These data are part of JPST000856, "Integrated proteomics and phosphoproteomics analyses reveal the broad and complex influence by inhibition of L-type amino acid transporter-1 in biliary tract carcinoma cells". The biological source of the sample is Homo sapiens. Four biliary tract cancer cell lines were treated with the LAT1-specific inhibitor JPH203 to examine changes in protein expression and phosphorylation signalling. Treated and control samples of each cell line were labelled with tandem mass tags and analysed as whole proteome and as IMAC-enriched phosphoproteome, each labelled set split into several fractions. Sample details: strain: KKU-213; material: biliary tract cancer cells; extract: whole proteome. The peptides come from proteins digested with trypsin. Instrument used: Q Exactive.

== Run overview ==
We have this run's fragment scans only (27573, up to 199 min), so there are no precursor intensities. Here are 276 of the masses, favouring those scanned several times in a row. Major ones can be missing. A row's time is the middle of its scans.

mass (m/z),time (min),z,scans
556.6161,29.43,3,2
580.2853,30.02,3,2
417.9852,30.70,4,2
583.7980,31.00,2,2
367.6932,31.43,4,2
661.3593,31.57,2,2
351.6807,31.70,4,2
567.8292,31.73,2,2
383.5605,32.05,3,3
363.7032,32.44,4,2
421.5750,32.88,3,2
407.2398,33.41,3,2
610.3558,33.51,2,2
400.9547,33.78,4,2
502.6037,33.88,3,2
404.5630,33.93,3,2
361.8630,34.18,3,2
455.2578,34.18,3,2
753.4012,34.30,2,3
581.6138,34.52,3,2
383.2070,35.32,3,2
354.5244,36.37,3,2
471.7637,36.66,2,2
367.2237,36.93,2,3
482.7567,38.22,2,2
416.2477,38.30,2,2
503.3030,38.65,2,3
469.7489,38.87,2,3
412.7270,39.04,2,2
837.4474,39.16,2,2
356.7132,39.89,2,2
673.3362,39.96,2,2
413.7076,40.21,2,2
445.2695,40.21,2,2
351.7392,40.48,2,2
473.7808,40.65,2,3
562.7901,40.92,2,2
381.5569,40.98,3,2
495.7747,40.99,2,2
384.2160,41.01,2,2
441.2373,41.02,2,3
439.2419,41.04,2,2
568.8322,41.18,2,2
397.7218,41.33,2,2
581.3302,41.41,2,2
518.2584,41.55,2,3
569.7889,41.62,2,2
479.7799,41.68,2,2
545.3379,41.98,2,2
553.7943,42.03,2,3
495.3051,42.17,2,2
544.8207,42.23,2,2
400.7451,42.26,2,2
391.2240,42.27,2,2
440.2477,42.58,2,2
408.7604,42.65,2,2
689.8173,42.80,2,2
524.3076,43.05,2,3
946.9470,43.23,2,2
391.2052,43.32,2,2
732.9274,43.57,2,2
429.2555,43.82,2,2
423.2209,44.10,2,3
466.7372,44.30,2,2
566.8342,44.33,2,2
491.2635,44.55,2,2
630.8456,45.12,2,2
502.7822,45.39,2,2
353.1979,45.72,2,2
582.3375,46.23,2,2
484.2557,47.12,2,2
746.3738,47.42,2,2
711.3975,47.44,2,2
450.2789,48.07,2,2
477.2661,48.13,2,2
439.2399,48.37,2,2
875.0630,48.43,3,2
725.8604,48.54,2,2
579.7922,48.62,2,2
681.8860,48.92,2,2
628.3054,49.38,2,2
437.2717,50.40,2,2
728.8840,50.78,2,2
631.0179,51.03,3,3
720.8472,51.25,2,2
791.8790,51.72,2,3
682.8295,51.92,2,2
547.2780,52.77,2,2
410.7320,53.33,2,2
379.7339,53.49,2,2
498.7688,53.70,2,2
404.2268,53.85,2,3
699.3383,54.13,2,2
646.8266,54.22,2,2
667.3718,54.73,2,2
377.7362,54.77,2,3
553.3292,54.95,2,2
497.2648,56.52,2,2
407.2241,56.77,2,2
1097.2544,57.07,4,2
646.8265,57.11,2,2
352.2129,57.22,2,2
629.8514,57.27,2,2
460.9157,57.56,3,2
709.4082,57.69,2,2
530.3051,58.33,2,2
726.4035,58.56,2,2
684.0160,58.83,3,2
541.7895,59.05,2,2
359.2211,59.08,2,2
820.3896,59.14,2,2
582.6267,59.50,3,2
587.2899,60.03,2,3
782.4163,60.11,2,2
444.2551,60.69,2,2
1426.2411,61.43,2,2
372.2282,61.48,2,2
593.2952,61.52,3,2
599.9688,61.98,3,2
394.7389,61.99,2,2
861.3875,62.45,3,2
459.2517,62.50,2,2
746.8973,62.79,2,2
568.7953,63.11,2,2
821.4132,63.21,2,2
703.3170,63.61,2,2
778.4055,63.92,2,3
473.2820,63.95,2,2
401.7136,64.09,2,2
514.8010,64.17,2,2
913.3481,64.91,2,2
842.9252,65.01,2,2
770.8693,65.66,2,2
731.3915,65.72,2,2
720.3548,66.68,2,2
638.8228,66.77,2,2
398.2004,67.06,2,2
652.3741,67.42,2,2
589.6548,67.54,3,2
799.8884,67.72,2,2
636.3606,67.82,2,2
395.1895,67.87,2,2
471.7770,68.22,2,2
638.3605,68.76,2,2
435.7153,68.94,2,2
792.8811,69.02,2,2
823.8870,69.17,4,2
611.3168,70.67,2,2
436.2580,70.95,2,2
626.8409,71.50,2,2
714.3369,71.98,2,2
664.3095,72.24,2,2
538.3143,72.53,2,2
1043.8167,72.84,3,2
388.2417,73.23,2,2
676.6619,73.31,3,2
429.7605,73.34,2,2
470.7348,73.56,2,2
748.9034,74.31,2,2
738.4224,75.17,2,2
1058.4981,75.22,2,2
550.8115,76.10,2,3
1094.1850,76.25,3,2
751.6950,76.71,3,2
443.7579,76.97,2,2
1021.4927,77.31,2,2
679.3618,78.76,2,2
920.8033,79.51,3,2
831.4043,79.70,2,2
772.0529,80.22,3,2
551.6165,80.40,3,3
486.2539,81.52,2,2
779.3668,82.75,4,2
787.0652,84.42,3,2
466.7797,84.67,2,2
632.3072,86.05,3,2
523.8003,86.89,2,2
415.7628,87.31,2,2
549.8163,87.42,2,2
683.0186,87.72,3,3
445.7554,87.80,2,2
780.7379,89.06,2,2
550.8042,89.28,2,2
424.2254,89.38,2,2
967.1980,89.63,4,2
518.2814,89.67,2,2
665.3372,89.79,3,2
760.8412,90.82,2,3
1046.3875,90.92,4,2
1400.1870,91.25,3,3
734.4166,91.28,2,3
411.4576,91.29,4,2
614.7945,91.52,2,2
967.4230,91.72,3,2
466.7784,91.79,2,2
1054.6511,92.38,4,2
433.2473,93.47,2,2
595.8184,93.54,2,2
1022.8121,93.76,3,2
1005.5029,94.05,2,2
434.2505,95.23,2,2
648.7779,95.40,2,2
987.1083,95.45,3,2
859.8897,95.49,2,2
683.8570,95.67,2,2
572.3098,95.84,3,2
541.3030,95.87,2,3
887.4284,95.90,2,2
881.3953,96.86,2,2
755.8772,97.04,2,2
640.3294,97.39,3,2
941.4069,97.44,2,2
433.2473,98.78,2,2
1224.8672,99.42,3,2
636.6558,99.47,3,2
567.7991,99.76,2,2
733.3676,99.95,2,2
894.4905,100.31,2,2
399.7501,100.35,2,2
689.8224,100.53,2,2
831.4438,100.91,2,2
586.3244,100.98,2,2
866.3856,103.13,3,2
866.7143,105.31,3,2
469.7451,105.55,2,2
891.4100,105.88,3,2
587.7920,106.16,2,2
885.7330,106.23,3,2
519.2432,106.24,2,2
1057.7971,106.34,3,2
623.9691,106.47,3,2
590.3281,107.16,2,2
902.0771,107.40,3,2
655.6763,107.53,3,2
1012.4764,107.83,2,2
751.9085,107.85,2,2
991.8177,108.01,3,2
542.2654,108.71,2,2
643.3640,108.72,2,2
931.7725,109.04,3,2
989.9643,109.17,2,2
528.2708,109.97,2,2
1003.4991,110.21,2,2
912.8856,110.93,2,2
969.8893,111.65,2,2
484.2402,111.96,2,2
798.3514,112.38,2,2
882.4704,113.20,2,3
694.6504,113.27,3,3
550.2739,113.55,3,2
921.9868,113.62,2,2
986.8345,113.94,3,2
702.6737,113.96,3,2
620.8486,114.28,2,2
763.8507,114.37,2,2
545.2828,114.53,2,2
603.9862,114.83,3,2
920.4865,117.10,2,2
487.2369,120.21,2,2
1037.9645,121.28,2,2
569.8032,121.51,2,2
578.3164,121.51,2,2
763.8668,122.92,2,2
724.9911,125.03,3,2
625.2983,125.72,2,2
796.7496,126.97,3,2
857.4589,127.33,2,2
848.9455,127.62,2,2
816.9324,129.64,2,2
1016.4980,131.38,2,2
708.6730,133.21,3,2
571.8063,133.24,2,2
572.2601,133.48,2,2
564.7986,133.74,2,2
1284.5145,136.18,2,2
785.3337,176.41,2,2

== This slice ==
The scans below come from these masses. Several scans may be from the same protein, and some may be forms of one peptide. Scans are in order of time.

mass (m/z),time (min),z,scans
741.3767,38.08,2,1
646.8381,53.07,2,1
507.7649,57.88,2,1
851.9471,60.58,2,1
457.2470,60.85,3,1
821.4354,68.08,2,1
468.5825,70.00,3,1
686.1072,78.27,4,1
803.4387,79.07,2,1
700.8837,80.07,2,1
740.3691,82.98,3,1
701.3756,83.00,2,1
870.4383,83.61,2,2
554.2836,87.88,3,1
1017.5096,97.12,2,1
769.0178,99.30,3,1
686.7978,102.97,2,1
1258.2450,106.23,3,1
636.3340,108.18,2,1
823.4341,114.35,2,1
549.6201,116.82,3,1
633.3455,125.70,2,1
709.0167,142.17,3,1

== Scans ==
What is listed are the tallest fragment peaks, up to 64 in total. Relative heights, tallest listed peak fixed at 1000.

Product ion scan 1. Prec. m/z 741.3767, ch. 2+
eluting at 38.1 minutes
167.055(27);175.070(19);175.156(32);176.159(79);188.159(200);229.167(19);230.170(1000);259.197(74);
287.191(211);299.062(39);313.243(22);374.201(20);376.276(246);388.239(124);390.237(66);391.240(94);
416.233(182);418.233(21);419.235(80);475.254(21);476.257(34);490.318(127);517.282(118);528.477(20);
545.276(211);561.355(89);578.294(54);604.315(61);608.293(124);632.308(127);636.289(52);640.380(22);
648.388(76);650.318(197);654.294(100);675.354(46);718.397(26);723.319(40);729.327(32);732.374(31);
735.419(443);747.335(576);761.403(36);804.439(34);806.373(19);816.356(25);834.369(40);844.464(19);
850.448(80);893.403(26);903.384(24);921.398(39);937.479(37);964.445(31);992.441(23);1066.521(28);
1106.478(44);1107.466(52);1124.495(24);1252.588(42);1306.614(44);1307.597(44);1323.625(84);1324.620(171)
Identified fragments:
175.07 → int(SS)
230.17 → cleaved tag
259.20 → a1
287.19 → b1
376.28 → y1
388.24 → a2
416.23 → b2
490.32 → y2
517.28 → a3
545.28 → b3
561.36 → y3
604.32 → a4
632.31 → b4
648.39 → y4
718.40 → y5-17
729.33 → b5-18
732.37 → precursor-18^2
735.42 → y5
747.34 → b5
806.37 → a6
816.36 → b6-18
834.37 → b6
850.45 → y6
893.40 → a7
903.38 → b7-18
921.40 → b7
937.48 → y7
964.45 → a8
992.44 → b8
1066.52 → y8
1106.48 → b9
Sequence: (+229.16)-GEESN(+0.98)SSANK(+229.16)
P(correct): 99%
Source protein: Alpha-soluble NSF attachment protein (NAPA, P54920) (or a close relative)

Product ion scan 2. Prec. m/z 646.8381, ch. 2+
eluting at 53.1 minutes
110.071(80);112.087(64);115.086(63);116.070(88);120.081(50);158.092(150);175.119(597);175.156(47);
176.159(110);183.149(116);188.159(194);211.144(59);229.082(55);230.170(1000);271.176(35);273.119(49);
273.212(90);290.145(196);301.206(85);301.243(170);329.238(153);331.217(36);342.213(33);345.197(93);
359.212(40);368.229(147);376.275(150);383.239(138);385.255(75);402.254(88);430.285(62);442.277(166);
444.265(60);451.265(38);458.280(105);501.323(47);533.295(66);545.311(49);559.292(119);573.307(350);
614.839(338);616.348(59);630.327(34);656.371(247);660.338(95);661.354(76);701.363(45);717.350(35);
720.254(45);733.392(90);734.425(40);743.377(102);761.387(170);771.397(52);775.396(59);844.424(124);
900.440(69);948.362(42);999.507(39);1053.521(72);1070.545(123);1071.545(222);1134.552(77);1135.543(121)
Identified fragments:
112.09 → imm R-17
158.09 → y1-17
175.12 → y1
230.17 → cleaved tag
271.18 → y2-17
301.24 → a1
329.24 → b1
368.23 → y3-17
385.26 → y3
430.29 → a2
458.28 → b2
545.31 → a3
573.31 → b3
614.84 → precursor-64^2
656.37 → y6-64
660.34 → b4
733.39 → a5
743.38 → b5-18
761.39 → b5
771.40 → y7-64
844.42 → b6-64
900.44 → y8-64
Sequence: (+229.16)-VEDSTM(+15.99)PIR
P(correct): 99%
Source protein: Heterochromatin protein 1-binding protein 3 (HP1BP3, Q5SSJ5)

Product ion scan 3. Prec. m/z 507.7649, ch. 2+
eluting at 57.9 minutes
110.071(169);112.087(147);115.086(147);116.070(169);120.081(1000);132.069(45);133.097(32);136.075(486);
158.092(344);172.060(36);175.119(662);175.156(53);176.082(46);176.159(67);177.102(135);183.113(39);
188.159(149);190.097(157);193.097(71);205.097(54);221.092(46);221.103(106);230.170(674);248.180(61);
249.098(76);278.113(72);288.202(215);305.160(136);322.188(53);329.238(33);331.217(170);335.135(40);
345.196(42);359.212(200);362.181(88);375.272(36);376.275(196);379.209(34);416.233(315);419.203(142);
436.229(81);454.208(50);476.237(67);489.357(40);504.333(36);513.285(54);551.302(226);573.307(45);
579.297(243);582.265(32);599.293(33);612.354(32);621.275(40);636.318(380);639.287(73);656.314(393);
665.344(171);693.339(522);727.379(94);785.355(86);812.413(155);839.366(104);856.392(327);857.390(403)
Identified fragments:
112.09 → imm R-17
120.08 → imm F
136.08 → imm Y
158.09 → y1-17
175.12 → y1
177.10 → int(GF-28)
193.10 → int(GY-28)
205.10 → int(GF)
221.09 → int(GY)
230.17 → cleaved tag
278.11 → int(GYG)
305.16 → y2-17
322.19 → y2
331.22 → a1
335.14 → int(GYGG)
359.21 → b1
362.18 → y3-17
379.21 → y3
416.23 → b2
419.20 → y4-17
436.23 → y4
551.30 → a3
579.30 → b3
582.27 → y5-17
599.29 → y5
636.32 → b4
639.29 → y6-17
656.31 → y6
665.34 → a5
693.34 → b5
Sequence: (+229.16)-EGYGGFR
P(correct): 99%
Source protein: Nucleolar RNA helicase 2 (DDX21, Q9NR30)

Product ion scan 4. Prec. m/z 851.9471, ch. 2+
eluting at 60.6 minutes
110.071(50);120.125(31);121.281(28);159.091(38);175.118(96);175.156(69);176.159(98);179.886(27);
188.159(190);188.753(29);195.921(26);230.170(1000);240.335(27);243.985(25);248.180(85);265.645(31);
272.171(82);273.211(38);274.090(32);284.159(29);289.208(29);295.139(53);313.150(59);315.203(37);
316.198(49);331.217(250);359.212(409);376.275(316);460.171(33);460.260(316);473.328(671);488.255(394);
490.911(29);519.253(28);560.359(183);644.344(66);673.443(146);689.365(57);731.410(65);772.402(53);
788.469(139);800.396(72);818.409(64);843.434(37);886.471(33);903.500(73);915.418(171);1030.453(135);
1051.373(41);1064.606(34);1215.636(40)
Identified fragments:
230.17 → cleaved tag
295.14 → int(PSQ-18)
313.15 → int(PSQ)
331.22 → a1
359.21 → b1
376.28 → y1
460.26 → a2
473.33 → y2
488.26 → b2
560.36 → y3
673.44 → y4
772.40 → a5
788.47 → y5
800.40 → b5
843.43 → precursor-17^2
886.47 → y6-17
903.50 → y6
915.42 → b6
1030.45 → b7
1215.64 → y9
Sequence: (+229.16)-EEPSQN(+0.98)DISPK(+229.16)
P(correct): 99%
Source protein: Nucleolar RNA helicase 2 (DDX21, Q9NR30)

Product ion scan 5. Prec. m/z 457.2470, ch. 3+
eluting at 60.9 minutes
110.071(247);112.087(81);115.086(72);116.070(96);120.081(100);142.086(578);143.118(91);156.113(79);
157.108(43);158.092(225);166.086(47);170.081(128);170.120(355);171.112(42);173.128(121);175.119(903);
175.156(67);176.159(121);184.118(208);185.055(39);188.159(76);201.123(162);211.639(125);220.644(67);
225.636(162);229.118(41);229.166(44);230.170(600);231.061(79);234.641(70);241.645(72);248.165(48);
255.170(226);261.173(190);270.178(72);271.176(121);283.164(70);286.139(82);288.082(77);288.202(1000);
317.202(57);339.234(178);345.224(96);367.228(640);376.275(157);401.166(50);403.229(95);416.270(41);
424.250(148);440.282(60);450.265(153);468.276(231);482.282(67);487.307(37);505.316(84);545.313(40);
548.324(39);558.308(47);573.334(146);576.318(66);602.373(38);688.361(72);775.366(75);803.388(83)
Identified fragments:
110.07 → imm H
112.09 → imm R-17
143.12 → int(GL-28)
157.11 → y1-18
158.09 → y1-17
171.11 → int(GL)
173.13 → int(TV-28)
175.12 → y1
184.12 → b1^2
201.12 → int(TV)
225.64 → b2-18^2
229.12 → int(LD)
230.17 → cleaved tag
231.06 → int(DD)
234.64 → b2^2
271.18 → y2-17
286.14 → int(DGL)
288.08 → int(DDG)
288.20 → y2
339.23 → a1
367.23 → b1
401.17 → int(DDGL)
403.23 → y3
440.28 → a2
450.27 → b2-18
468.28 → b2
573.33 → y5
688.36 → y6
803.39 → y7
Sequence: (+229.16)-HTVDDGLDIR
P(correct): 99%
Source protein: Cullin-associated NEDD8-dissociated protein 1 (CAND1, Q86VP6)

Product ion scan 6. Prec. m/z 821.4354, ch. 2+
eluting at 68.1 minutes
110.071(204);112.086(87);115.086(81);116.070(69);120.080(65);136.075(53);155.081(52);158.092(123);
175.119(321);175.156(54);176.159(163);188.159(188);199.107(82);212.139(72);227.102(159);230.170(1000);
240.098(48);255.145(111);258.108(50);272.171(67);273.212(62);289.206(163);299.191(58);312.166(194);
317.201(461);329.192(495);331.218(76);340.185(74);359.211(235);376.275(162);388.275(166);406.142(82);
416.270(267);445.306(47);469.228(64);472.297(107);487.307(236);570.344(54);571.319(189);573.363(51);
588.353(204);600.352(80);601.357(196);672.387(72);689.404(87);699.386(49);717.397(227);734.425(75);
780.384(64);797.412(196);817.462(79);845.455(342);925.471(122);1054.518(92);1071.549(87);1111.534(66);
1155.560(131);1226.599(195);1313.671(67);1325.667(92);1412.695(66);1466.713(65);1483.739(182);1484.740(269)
Identified fragments:
112.09 → imm R-17
155.08 → int(GP)
158.09 → y1-17
175.12 → y1
199.11 → int(PE-28)
227.10 → int(PE)
230.17 → cleaved tag
240.10 → int(EQ-18)
255.15 → y2-17
258.11 → int(EQ)
272.17 → y2
289.21 → a1
312.17 → y3-17
317.20 → b1
329.19 → y3
340.19 → int(PEL)
388.28 → a2
416.27 → b2
469.23 → int(PELE)
487.31 → b3
570.34 → b4-18
571.32 → y5
588.35 → b4
689.40 → a5
699.39 → b5-18
717.40 → b5
780.38 → y7-17
797.41 → y7
817.46 → a6
845.46 → b6
925.47 → y8
1054.52 → y9
1071.55 → b8
1155.56 → y10
1226.60 → y11
1313.67 → b10
1325.67 → y12
Sequence: (+229.16)-SVATEQPELEGPR
P(correct): 99%
Source protein: Nucleolar RNA helicase 2 (DDX21, Q9NR30)

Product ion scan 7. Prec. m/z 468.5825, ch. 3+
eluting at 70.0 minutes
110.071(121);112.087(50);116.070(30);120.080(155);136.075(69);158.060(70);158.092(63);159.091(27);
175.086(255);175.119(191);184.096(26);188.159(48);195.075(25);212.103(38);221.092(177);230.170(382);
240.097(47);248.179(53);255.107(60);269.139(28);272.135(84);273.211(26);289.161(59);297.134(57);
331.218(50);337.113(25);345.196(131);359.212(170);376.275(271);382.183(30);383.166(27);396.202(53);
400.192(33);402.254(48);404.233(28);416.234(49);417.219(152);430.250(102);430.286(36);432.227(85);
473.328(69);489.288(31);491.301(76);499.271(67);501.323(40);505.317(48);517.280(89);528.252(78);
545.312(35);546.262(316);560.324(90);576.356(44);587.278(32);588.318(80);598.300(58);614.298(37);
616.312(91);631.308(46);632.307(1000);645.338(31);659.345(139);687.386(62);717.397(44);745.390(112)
Identified fragments:
112.09 → imm R-17
158.09 → y1-17
175.12 → y1
230.17 → cleaved tag
272.14 → y2-17
289.16 → y2
331.22 → a1
359.21 → b1
400.19 → y3-17
402.25 → a2
417.22 → y3
430.25 → b2
489.29 → a3
499.27 → b3-18
517.28 → b3
528.25 → y4-18
546.26 → y4
614.30 → b4-18
632.31 → b4
659.35 → y5
717.40 → a5
745.39 → b5
Sequence: (+229.16)-EASDLLEQNR
P(correct): 99%
Source protein: Myosin phosphatase Rho-interacting protein (MPRIP, Q6WCQ1)

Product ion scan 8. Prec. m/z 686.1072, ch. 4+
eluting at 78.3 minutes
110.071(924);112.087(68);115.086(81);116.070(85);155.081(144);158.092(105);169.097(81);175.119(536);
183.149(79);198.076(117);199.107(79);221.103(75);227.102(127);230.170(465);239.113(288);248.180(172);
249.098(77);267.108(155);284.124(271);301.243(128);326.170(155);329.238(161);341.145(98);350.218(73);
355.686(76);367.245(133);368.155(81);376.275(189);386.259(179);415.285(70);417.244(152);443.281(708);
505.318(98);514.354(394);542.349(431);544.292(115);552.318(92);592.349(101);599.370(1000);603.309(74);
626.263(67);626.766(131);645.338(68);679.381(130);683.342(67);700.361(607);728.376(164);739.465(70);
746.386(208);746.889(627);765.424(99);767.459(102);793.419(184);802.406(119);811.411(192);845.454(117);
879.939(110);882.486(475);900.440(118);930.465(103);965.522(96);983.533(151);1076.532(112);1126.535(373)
Identified fragments:
110.07 → imm H
112.09 → imm R-17
155.08 → int(GP)
158.09 → y1-17
169.10 → int(PA)
175.12 → y1
199.11 → int(EP-28)
221.10 → int(TH-18)
227.10 → int(EP)
230.17 → cleaved tag
239.11 → int(TH)
249.10 → int(HE-18)
267.11 → int(HE)
284.12 → int(PAD)
301.24 → a1
329.24 → b1
341.15 → int(GPAD)
367.25 → int(PLR)
368.16 → int(THE)
386.26 → b2
415.29 → a3
417.24 → y3
443.28 → b3
514.35 → a4
542.35 → b4
599.37 → b5
603.31 → y5
700.36 → y6
739.47 → a7
746.89 → y13^2
767.46 → b7
802.41 → y14-18^2
811.41 → y14^2
879.94 → y15^2
882.49 → b8
900.44 → y8
930.47 → y16^2
965.52 → b9-18
983.53 → b9
1126.54 → y10
Sequence: (+229.16)-VGGVGPADTHEPLRPEAEPGELER
P(correct): 99%
Source protein: Myosin phosphatase Rho-interacting protein (MPRIP, Q6WCQ1)

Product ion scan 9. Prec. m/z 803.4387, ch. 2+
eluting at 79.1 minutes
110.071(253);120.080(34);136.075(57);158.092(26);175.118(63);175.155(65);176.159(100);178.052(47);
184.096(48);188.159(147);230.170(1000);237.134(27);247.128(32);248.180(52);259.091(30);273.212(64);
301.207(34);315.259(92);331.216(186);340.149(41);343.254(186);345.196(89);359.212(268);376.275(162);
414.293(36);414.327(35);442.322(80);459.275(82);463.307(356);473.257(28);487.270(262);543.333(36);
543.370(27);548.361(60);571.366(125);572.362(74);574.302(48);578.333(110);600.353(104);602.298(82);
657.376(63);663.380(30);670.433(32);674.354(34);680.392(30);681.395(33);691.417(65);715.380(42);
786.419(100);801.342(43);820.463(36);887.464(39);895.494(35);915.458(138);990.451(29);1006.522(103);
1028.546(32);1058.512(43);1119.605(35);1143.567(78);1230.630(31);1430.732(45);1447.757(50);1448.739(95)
Identified fragments:
230.17 → cleaved tag
331.22 → a1
359.21 → b1
376.28 → y1
459.28 → a2
463.31 → y2
487.27 → b2
572.36 → a3
578.33 → y3
600.35 → b3
657.38 → b4
691.42 → y4
786.42 → b5
820.46 → y5
887.46 → a6
915.46 → b6
1006.52 → y7
1028.55 → b7
1119.61 → y8
1143.57 → b8
1230.63 → y9-17
Sequence: (+229.16)-EQLGEEIDSK(+229.16)
P(correct): 99%
Source protein: Nucleolar RNA helicase 2 (DDX21, Q9NR30)

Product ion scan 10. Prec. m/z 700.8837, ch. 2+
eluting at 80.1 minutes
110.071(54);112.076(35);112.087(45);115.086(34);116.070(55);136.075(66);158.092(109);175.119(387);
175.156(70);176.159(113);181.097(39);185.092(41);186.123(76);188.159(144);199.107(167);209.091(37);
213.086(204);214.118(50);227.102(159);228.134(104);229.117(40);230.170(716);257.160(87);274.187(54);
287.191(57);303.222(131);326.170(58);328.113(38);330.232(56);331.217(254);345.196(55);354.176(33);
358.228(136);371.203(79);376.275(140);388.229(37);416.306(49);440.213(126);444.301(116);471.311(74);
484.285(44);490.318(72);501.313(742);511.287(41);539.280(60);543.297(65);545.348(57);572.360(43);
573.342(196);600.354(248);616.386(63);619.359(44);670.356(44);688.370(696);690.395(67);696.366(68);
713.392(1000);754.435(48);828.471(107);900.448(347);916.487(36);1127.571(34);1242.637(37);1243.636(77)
Identified fragments:
112.09 → imm R-17
158.09 → y1-17
175.12 → y1
185.09 → int(DP-28)
186.12 → int(NV-28)
213.09 → int(DP)
214.12 → int(NV)
228.13 → int(LN)
229.12 → int(DL)
230.17 → cleaved tag
257.16 → y2-17
274.19 → y2
303.22 → a1
326.17 → int(PDL)
328.11 → int(DPD)
331.22 → b1
371.20 → y3-17
388.23 → y3
416.31 → a2
440.21 → int(PDLN)
444.30 → b2
484.29 → y4-17
501.31 → y4
539.28 → int(PDLNV)
545.35 → a3
573.34 → b3
670.36 → b4-18
688.37 → b4
696.37 → y6-17
713.39 → y6
900.45 → b6
1127.57 → b8
Sequence: (+229.16)-TLEDPDLNVR
P(correct): 99%
Source protein: Cullin-associated NEDD8-dissociated protein 1 (CAND1, Q86VP6)
Likely co-fragmented peptide: (+229.16)-QLEVEPEEPEAENK(+229.16), charge 3, m/z 700.37; its peaks: y1 376.28, b2 471.31, y2 490.32, b3 600.35, y3 619.36, y4 690.40, y6 916.49

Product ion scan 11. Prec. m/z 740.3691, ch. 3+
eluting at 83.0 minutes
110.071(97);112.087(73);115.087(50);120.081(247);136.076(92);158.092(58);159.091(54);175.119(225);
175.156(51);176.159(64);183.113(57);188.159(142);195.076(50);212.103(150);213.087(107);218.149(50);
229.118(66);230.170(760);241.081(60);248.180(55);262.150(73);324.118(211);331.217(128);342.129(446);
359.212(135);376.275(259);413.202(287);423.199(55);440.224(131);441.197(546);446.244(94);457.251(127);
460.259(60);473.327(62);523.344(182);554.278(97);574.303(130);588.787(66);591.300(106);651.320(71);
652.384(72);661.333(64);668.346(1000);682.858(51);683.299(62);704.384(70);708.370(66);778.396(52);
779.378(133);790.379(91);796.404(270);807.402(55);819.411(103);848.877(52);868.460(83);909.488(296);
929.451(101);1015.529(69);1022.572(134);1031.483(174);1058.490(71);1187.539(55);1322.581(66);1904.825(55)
Identified fragments:
112.09 → imm R-17
120.08 → imm F
230.17 → cleaved tag
331.22 → a1
359.21 → b1
376.28 → y1
446.24 → b2
523.34 → y2
574.30 → b3
652.38 → y3
661.33 → b4
790.38 → b5
848.88 → b12^2
868.46 → y5
929.45 → b6-17
1015.53 → y6
1058.49 → b7-17
1187.54 → b8-17
Sequence: (+229.16)-ESQSEREEFESEFK(+229.16)
P(correct): 99%
Source protein: Serine/threonine-protein kinase MRCK alpha (CDC42BPA, Q5VT25)

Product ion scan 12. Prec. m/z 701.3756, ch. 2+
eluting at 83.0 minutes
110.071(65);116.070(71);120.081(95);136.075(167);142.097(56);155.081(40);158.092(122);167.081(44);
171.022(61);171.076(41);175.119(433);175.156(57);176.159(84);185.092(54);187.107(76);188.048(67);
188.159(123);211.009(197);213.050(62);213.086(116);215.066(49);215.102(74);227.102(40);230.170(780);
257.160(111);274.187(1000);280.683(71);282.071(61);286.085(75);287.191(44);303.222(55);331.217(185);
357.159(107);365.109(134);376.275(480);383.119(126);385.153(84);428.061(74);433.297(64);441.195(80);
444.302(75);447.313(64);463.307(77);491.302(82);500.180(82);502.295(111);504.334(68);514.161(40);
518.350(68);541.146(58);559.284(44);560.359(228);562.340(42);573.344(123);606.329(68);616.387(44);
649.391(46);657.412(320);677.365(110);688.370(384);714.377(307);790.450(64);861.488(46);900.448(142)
Compared with scan 10, the neutral mass is about 0.98 Da heavier. Shared peaks include that scan's b1, b2, b3, b4, b6, y1 and y2. Shifted by that mass: scan 10's y4 to 502.30, y6 to 714.38.
Identified fragments:
158.09 → y1-17
175.12 → y1
230.17 → cleaved tag
257.16 → y2-17
274.19 → y2
303.22 → a1
331.22 → b1
441.20 → int(DPDL)
444.30 → b2
502.30 → y4
573.34 → b3
688.37 → b4
714.38 → y6
900.45 → b6
Sequence: (+229.16)-TLEDPDLN(+0.98)VR
P(correct): 99%
Source protein: Cullin-associated NEDD8-dissociated protein 1 (CAND1, Q86VP6)

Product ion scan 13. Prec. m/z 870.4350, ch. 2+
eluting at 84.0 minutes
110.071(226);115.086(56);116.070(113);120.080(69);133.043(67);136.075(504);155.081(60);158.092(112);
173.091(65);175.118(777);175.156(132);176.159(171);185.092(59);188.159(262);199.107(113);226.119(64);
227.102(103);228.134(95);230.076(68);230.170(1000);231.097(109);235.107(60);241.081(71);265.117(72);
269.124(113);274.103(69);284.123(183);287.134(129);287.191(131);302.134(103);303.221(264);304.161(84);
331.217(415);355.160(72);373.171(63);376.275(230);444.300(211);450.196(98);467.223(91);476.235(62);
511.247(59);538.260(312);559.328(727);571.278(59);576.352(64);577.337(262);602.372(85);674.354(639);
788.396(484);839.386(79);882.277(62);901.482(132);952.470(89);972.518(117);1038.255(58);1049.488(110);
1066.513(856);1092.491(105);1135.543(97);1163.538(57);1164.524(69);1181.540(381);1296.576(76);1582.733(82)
Identified fragments:
136.08 → imm Y
155.08 → int(AT-18)
158.09 → y1-17
173.09 → int(AT)
175.12 → y1
228.13 → int(NL)
230.08 → int(N(+0.98)N)
230.17 → cleaved tag
231.10 → int(TE)
235.11 → int(AY)
284.12 → int(ATE-18)
287.13 → y2-17
302.13 → int(ATE)
303.22 → a1
304.16 → y2
331.22 → b1
373.17 → int(ATEA)
444.30 → b2
450.20 → y3-17
467.22 → y3
538.26 → y4
559.33 → b3
674.35 → b4
788.40 → b5
839.39 → y7
901.48 → b6
952.47 → y8
972.52 → b7
1049.49 → y9-17
1066.51 → y9
1163.54 → y10-18
1164.52 → y10-17
1181.54 → y10
1296.58 → y11
Sequence: (+229.16)-TLDN(+0.98)NLATEAYER
P(correct): 99%
Source protein: Serine/threonine-protein kinase MRCK alpha (CDC42BPA, Q5VT25)

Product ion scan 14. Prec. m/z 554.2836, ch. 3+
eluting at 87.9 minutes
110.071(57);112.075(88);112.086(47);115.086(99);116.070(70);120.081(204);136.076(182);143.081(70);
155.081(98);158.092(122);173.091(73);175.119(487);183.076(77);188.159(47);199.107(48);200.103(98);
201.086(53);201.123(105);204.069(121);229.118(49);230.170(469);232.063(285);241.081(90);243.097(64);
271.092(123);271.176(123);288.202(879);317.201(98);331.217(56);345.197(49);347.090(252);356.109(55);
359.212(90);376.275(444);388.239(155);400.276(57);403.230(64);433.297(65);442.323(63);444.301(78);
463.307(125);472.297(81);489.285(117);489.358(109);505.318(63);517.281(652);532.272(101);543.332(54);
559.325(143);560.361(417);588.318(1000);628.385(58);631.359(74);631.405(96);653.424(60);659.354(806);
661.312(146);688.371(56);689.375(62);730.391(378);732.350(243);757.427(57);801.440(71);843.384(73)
Identified fragments:
112.09 → imm R-17
115.09 → int(AA-28)
143.08 → int(AA)
158.09 → y1-17
173.09 → int(AE-28)
175.12 → y1
183.08 → int(AE-18)
200.10 → int(AQ)
201.09 → int(AE)
201.12 → int(DL-28)
229.12 → int(DL)
230.17 → cleaved tag
271.18 → y2-17
288.20 → y2
317.20 → b1
388.24 → b2
403.23 → y3
489.29 → a3
517.28 → b3
532.27 → y4
588.32 → b4
631.36 → a5
659.35 → b5
661.31 → y5
730.39 → b6
732.35 → y6
843.38 → y7-17
Sequence: (+229.16)-SAEAAAAQAEEDLR
P(correct): 99%
Source protein: Torsin-4A (TOR4A, Q9NXH8)

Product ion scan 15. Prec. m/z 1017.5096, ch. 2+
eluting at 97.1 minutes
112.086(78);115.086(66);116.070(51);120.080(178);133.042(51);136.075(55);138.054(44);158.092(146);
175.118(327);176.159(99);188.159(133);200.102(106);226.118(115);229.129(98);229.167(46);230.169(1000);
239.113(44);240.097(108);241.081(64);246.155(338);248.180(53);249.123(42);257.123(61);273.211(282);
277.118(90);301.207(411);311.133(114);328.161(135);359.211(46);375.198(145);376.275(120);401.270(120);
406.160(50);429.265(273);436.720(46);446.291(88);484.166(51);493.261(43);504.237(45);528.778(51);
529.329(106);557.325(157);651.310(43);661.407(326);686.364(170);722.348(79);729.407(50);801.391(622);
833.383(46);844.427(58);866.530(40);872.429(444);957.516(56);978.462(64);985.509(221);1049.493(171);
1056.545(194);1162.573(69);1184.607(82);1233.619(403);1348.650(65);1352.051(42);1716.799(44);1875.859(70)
Identified fragments:
112.09 → imm R-17
120.08 → imm F
158.09 → y1-17
175.12 → y1
200.10 → int(AQ)
229.13 → y2-17
230.17 → cleaved tag
246.16 → y2
249.12 → int(FE-28)
257.12 → int(QQ)
273.21 → a1
277.12 → int(FE)
301.21 → b1
328.16 → int(AQQ)
375.20 → y3
401.27 → a2
406.16 → int(FEE)
429.27 → b2
504.24 → y4
529.33 → a3
557.33 → b3
651.31 → y5
686.36 → b4
722.35 → y6
801.39 → b5
833.38 → y7-17
872.43 → b6
957.52 → a7
978.46 → y8
985.51 → b7
1049.49 → y9
1056.55 → b8
1162.57 → y10
1184.61 → b9
1233.62 → y11
1348.65 → y12
Sequence: (+229.16)-AQQEDALAQQAFEEAR
P(correct): 99%
Source protein: Core-binding factor subunit beta (CBFB, Q13951)

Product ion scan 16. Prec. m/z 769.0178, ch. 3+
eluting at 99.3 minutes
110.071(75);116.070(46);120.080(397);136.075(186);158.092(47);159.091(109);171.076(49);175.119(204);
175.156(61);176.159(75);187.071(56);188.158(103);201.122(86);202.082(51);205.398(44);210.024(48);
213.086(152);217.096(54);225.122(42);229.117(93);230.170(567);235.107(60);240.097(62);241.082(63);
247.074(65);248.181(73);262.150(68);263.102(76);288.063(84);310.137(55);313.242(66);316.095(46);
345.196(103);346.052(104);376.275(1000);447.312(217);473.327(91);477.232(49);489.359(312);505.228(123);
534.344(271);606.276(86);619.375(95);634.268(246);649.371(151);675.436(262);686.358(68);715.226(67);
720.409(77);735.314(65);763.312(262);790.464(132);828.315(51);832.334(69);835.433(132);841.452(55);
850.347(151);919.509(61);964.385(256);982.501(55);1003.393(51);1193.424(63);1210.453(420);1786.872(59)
Identified fragments:
120.08 → imm F
187.07 → int(DA)
201.12 → int(DI-28)
202.08 → int(SN)
229.12 → int(DI)
230.17 → cleaved tag
235.11 → int(FD-28)
247.07 → int(MD)
263.10 → int(FD)
345.20 → b1
376.28 → y1
447.31 → y2
477.23 → a2
505.23 → b2
534.34 → y3
606.28 → a3
634.27 → b3
649.37 → y4
720.41 → y5
735.31 → a4
763.31 → b4
832.33 → b5-18
835.43 → y6
850.35 → b5
964.39 → b6
982.50 → y7
1193.42 → b8-17
1210.45 → b8
Sequence: (+229.16)-DC(+57.02)EESNMDIFDADSAK(+229.16)
P(correct): 99%
Source protein: Nuclear factor of activated T-cells 5 (NFAT5, O94916)

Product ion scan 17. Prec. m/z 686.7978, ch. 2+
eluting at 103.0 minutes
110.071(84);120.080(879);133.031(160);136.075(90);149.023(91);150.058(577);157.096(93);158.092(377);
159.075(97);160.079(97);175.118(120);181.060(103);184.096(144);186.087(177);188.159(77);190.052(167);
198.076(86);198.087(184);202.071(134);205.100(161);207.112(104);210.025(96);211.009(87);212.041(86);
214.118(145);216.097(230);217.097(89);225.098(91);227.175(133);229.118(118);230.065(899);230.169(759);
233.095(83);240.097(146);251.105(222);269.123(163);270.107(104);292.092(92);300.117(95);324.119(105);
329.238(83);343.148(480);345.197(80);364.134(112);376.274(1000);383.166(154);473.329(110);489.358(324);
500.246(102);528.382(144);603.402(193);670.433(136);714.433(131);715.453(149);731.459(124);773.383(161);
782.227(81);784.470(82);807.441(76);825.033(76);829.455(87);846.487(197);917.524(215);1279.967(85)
Identified fragments: no ion series assigned
Sequence: unidentified

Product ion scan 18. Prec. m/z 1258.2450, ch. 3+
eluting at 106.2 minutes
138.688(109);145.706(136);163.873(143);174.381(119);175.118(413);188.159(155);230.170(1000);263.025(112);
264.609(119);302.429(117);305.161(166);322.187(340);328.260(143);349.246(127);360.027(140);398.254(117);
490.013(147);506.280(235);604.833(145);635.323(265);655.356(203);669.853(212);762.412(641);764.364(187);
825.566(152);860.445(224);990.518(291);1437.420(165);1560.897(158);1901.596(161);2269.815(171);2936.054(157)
Identified fragments:
175.12 → y1
230.17 → cleaved tag
305.16 → y2-17
322.19 → y2
349.25 → a1
506.28 → b2
604.83 → b6^2
635.32 → b3
762.41 → y6
764.36 → b4
860.45 → b11^2
990.52 → y8
Sequence: (+229.16)-FEEESK(+229.16)EPVADEEEEDSDDDVEPITEFR
P(correct): 90%
Source protein: Methylosome subunit pICln (CLNS1A, P54105)

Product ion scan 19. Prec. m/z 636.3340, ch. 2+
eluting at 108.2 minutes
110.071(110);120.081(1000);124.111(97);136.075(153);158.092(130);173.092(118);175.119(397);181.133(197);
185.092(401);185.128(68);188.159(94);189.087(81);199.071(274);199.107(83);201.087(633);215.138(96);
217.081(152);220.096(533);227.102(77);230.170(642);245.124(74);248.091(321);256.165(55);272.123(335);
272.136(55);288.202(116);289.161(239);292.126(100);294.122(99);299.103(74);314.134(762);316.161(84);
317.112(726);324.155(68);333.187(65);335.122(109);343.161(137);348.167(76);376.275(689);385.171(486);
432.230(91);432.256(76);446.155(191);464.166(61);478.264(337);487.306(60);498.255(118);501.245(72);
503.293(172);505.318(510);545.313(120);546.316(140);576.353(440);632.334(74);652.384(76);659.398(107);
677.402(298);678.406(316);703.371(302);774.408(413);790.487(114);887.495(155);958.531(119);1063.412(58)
Identified fragments:
158.09 → y1-17
175.12 → y1
185.09 → b2
245.12 → y2-17
256.17 → int(ALA)
272.12 → int(AEA)
314.13 → b3
316.16 → y3-17
333.19 → y3
343.16 → int(AAEA)
385.17 → b4
432.26 → y4
498.26 → b5
503.29 → y5
632.33 → y6
703.37 → y7
774.41 → y8
887.50 → y9
958.53 → y10
Sequence: (+42.01)-AAEALAAEAVASR
P(correct): 99%
Source protein: Threonine--tRNA ligase 2, cytoplasmic (TARS3, A2RTX5)

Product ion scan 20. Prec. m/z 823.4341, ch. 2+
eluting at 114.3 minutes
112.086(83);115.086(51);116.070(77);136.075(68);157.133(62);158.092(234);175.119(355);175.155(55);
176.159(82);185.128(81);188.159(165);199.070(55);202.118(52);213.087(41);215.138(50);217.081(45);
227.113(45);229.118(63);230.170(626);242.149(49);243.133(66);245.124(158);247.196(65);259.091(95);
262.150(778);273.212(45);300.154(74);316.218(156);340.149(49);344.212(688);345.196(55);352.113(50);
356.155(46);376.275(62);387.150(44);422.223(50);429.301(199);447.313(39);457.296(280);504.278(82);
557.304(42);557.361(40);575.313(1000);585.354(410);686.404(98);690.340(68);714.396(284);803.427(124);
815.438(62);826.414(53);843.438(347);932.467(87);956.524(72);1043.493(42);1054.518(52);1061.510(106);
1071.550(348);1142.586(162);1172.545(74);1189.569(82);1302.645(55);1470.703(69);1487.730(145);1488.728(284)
Identified fragments:
112.09 → imm R-17
157.13 → int(AL-28)
158.09 → y1-17
175.12 → y1
185.13 → int(AL)
199.07 → int(ES-18)
215.14 → int(EI-28)
217.08 → int(ES)
229.12 → int(ID)
230.17 → cleaved tag
242.15 → int(LQ)
243.13 → int(EI)
245.12 → y2-17
259.09 → int(EE)
262.15 → y2
300.15 → int(IDA)
316.22 → a1
344.21 → b1
387.15 → int(QEE)
429.30 → a2
457.30 → b2
504.28 → y4
557.30 → y5-18
557.36 → a3
575.31 → y5
585.35 → b3
686.40 → a4
690.34 → y6
714.40 → b4
803.43 → y7
826.41 → b5-17
843.44 → b5
932.47 → y8
956.52 → b6
1043.49 → y9-18
1054.52 → b7-17
1061.51 → y9
1071.55 → b7
1142.59 → b8
1172.55 → y10-17
1189.57 → y10
1302.65 → y11
Sequence: (+229.16)-NLQEEIDALESR
P(correct): 99%
Source protein: Prefoldin subunit 4 (PFDN4, Q9NQP4)

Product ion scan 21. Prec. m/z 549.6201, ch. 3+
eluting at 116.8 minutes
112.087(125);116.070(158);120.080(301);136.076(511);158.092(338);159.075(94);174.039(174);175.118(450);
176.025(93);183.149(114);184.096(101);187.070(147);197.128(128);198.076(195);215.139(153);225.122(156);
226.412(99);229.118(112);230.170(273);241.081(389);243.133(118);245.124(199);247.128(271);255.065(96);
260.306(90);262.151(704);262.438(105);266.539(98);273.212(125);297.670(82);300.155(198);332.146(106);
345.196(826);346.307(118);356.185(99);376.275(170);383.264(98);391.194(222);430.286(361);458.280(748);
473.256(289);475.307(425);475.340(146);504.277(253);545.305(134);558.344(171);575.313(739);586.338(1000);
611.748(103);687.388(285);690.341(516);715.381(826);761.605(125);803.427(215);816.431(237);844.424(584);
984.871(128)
Compared with scan 20, this peptide measures about 0.98 Da heavier. Shared peaks include scan 20's y1, y2, y4, y5, y6 and y7. Shifted by that mass: that scan's b1 to 345.20, b2 to 458.28, b3 to 586.34, b4 to 715.38, b5 to 844.42.
Identified fragments:
112.09 → imm R-17
158.09 → y1-17
159.08 → int(DA-28)
175.12 → y1
187.07 → int(DA)
215.14 → int(EI-28)
225.12 → int(EI-18)
229.12 → int(ID)
230.17 → cleaved tag
243.13 → int(EI)
245.12 → y2-17
262.15 → y2
300.16 → int(IDA)
345.20 → b1
391.19 → y3
430.29 → a2
458.28 → b2
504.28 → y4
558.34 → a3
575.31 → y5
586.34 → b3
687.39 → a4
690.34 → y6
715.38 → b4
803.43 → y7
816.43 → a5
844.42 → b5
Sequence: (+229.16)-N(+0.98)LQEEIDALESR
P(correct): 99%
Source protein: Prefoldin subunit 4 (PFDN4, Q9NQP4)

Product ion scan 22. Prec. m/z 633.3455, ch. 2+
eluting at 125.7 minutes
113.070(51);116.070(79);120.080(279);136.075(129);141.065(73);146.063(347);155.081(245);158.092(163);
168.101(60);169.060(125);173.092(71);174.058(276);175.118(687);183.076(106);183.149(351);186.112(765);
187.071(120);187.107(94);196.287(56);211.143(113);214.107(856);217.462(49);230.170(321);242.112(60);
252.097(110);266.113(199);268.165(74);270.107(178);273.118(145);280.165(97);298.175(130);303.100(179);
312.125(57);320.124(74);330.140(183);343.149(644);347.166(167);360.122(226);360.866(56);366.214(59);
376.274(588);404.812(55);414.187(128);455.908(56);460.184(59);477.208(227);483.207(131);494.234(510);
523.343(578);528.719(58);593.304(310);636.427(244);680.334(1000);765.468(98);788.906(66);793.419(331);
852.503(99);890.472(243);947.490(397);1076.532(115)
Identified fragments: no ion series assigned
Sequence: no reliable match

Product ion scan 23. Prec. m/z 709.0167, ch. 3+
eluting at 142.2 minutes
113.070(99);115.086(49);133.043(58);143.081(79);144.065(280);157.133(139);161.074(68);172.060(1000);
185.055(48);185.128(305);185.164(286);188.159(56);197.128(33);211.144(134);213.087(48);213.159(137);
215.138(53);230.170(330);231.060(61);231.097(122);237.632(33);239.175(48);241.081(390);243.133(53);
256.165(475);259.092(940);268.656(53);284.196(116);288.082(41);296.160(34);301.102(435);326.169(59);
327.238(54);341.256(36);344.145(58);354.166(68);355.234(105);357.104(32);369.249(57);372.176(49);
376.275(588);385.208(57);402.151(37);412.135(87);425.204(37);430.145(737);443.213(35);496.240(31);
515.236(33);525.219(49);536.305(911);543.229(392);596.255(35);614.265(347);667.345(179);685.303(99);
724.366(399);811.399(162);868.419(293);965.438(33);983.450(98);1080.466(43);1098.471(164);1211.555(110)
Identified fragments: no ion series assigned
Sequence: no confident match

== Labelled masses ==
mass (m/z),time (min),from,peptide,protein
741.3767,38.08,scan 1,(+229.16)-GEESN(+0.98)SSANK(+229.16),NAPA (or a close relative)
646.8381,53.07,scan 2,(+229.16)-VEDSTM(+15.99)PIR,HP1BP3
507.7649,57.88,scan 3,(+229.16)-EGYGGFR,DDX21
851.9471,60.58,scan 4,(+229.16)-EEPSQN(+0.98)DISPK(+229.16),DDX21
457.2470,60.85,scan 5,(+229.16)-HTVDDGLDIR,CAND1
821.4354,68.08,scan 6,(+229.16)-SVATEQPELEGPR,DDX21
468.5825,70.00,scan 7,(+229.16)-EASDLLEQNR,MPRIP
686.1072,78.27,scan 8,(+229.16)-VGGVGPADTHEPLRPEAEPGELER,MPRIP
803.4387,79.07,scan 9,(+229.16)-EQLGEEIDSK(+229.16),DDX21
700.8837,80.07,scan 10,(+229.16)-TLEDPDLNVR,CAND1
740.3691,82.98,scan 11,(+229.16)-ESQSEREEFESEFK(+229.16),CDC42BPA
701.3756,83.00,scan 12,(+229.16)-TLEDPDLN(+0.98)VR,CAND1
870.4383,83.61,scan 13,(+229.16)-TLDN(+0.98)NLATEAYER,CDC42BPA
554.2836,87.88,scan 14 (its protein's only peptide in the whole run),(+229.16)-SAEAAAAQAEEDLR,TOR4A (rests on one peptide)
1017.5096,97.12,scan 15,(+229.16)-AQQEDALAQQAFEEAR,CBFB
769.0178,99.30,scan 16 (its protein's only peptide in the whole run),(+229.16)-DC(+57.02)EESNMDIFDADSAK(+229.16),NFAT5 (rests on one peptide)
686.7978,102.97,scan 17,not assigned,-
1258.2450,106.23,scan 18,(+229.16)-FEEESK(+229.16)EPVADEEEEDSDDDVEPITEFR,CLNS1A
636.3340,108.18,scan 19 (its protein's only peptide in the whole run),(+42.01)-AAEALAAEAVASR,TARS3 (rests on one peptide)
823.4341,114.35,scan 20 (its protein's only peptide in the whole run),(+229.16)-NLQEEIDALESR,PFDN4 (rests on one peptide)
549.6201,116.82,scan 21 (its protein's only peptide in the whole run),(+229.16)-N(+0.98)LQEEIDALESR,PFDN4 (rests on one peptide)
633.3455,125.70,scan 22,not assigned,-
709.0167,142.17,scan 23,not assigned,-

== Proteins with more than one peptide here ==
- Scans 3, 4, 6 and 9: 4 peptides of Nucleolar RNA helicase 2 (DDX21, Q9NR30). These scans cover residues 81-91, 659-668 and 706-725 of its 783 residues.
- Scans 5, 10 and 12: 2 peptides of Cullin-associated NEDD8-dissociated protein 1 (CAND1, Q86VP6). These scans cover residues 1014-1023 and 1073-1082 of its 1230 residues.
- Scans 7 and 8: 2 peptides of Myosin phosphatase Rho-interacting protein (MPRIP, Q6WCQ1). These scans cover residues 560-583 and 689-698 of its 1025 residues.
- Scans 11 and 13: 2 peptides of Serine/threonine-protein kinase MRCK alpha (CDC42BPA, Q5VT25). These scans cover residues 434-446 and 749-762 of its 1732 residues.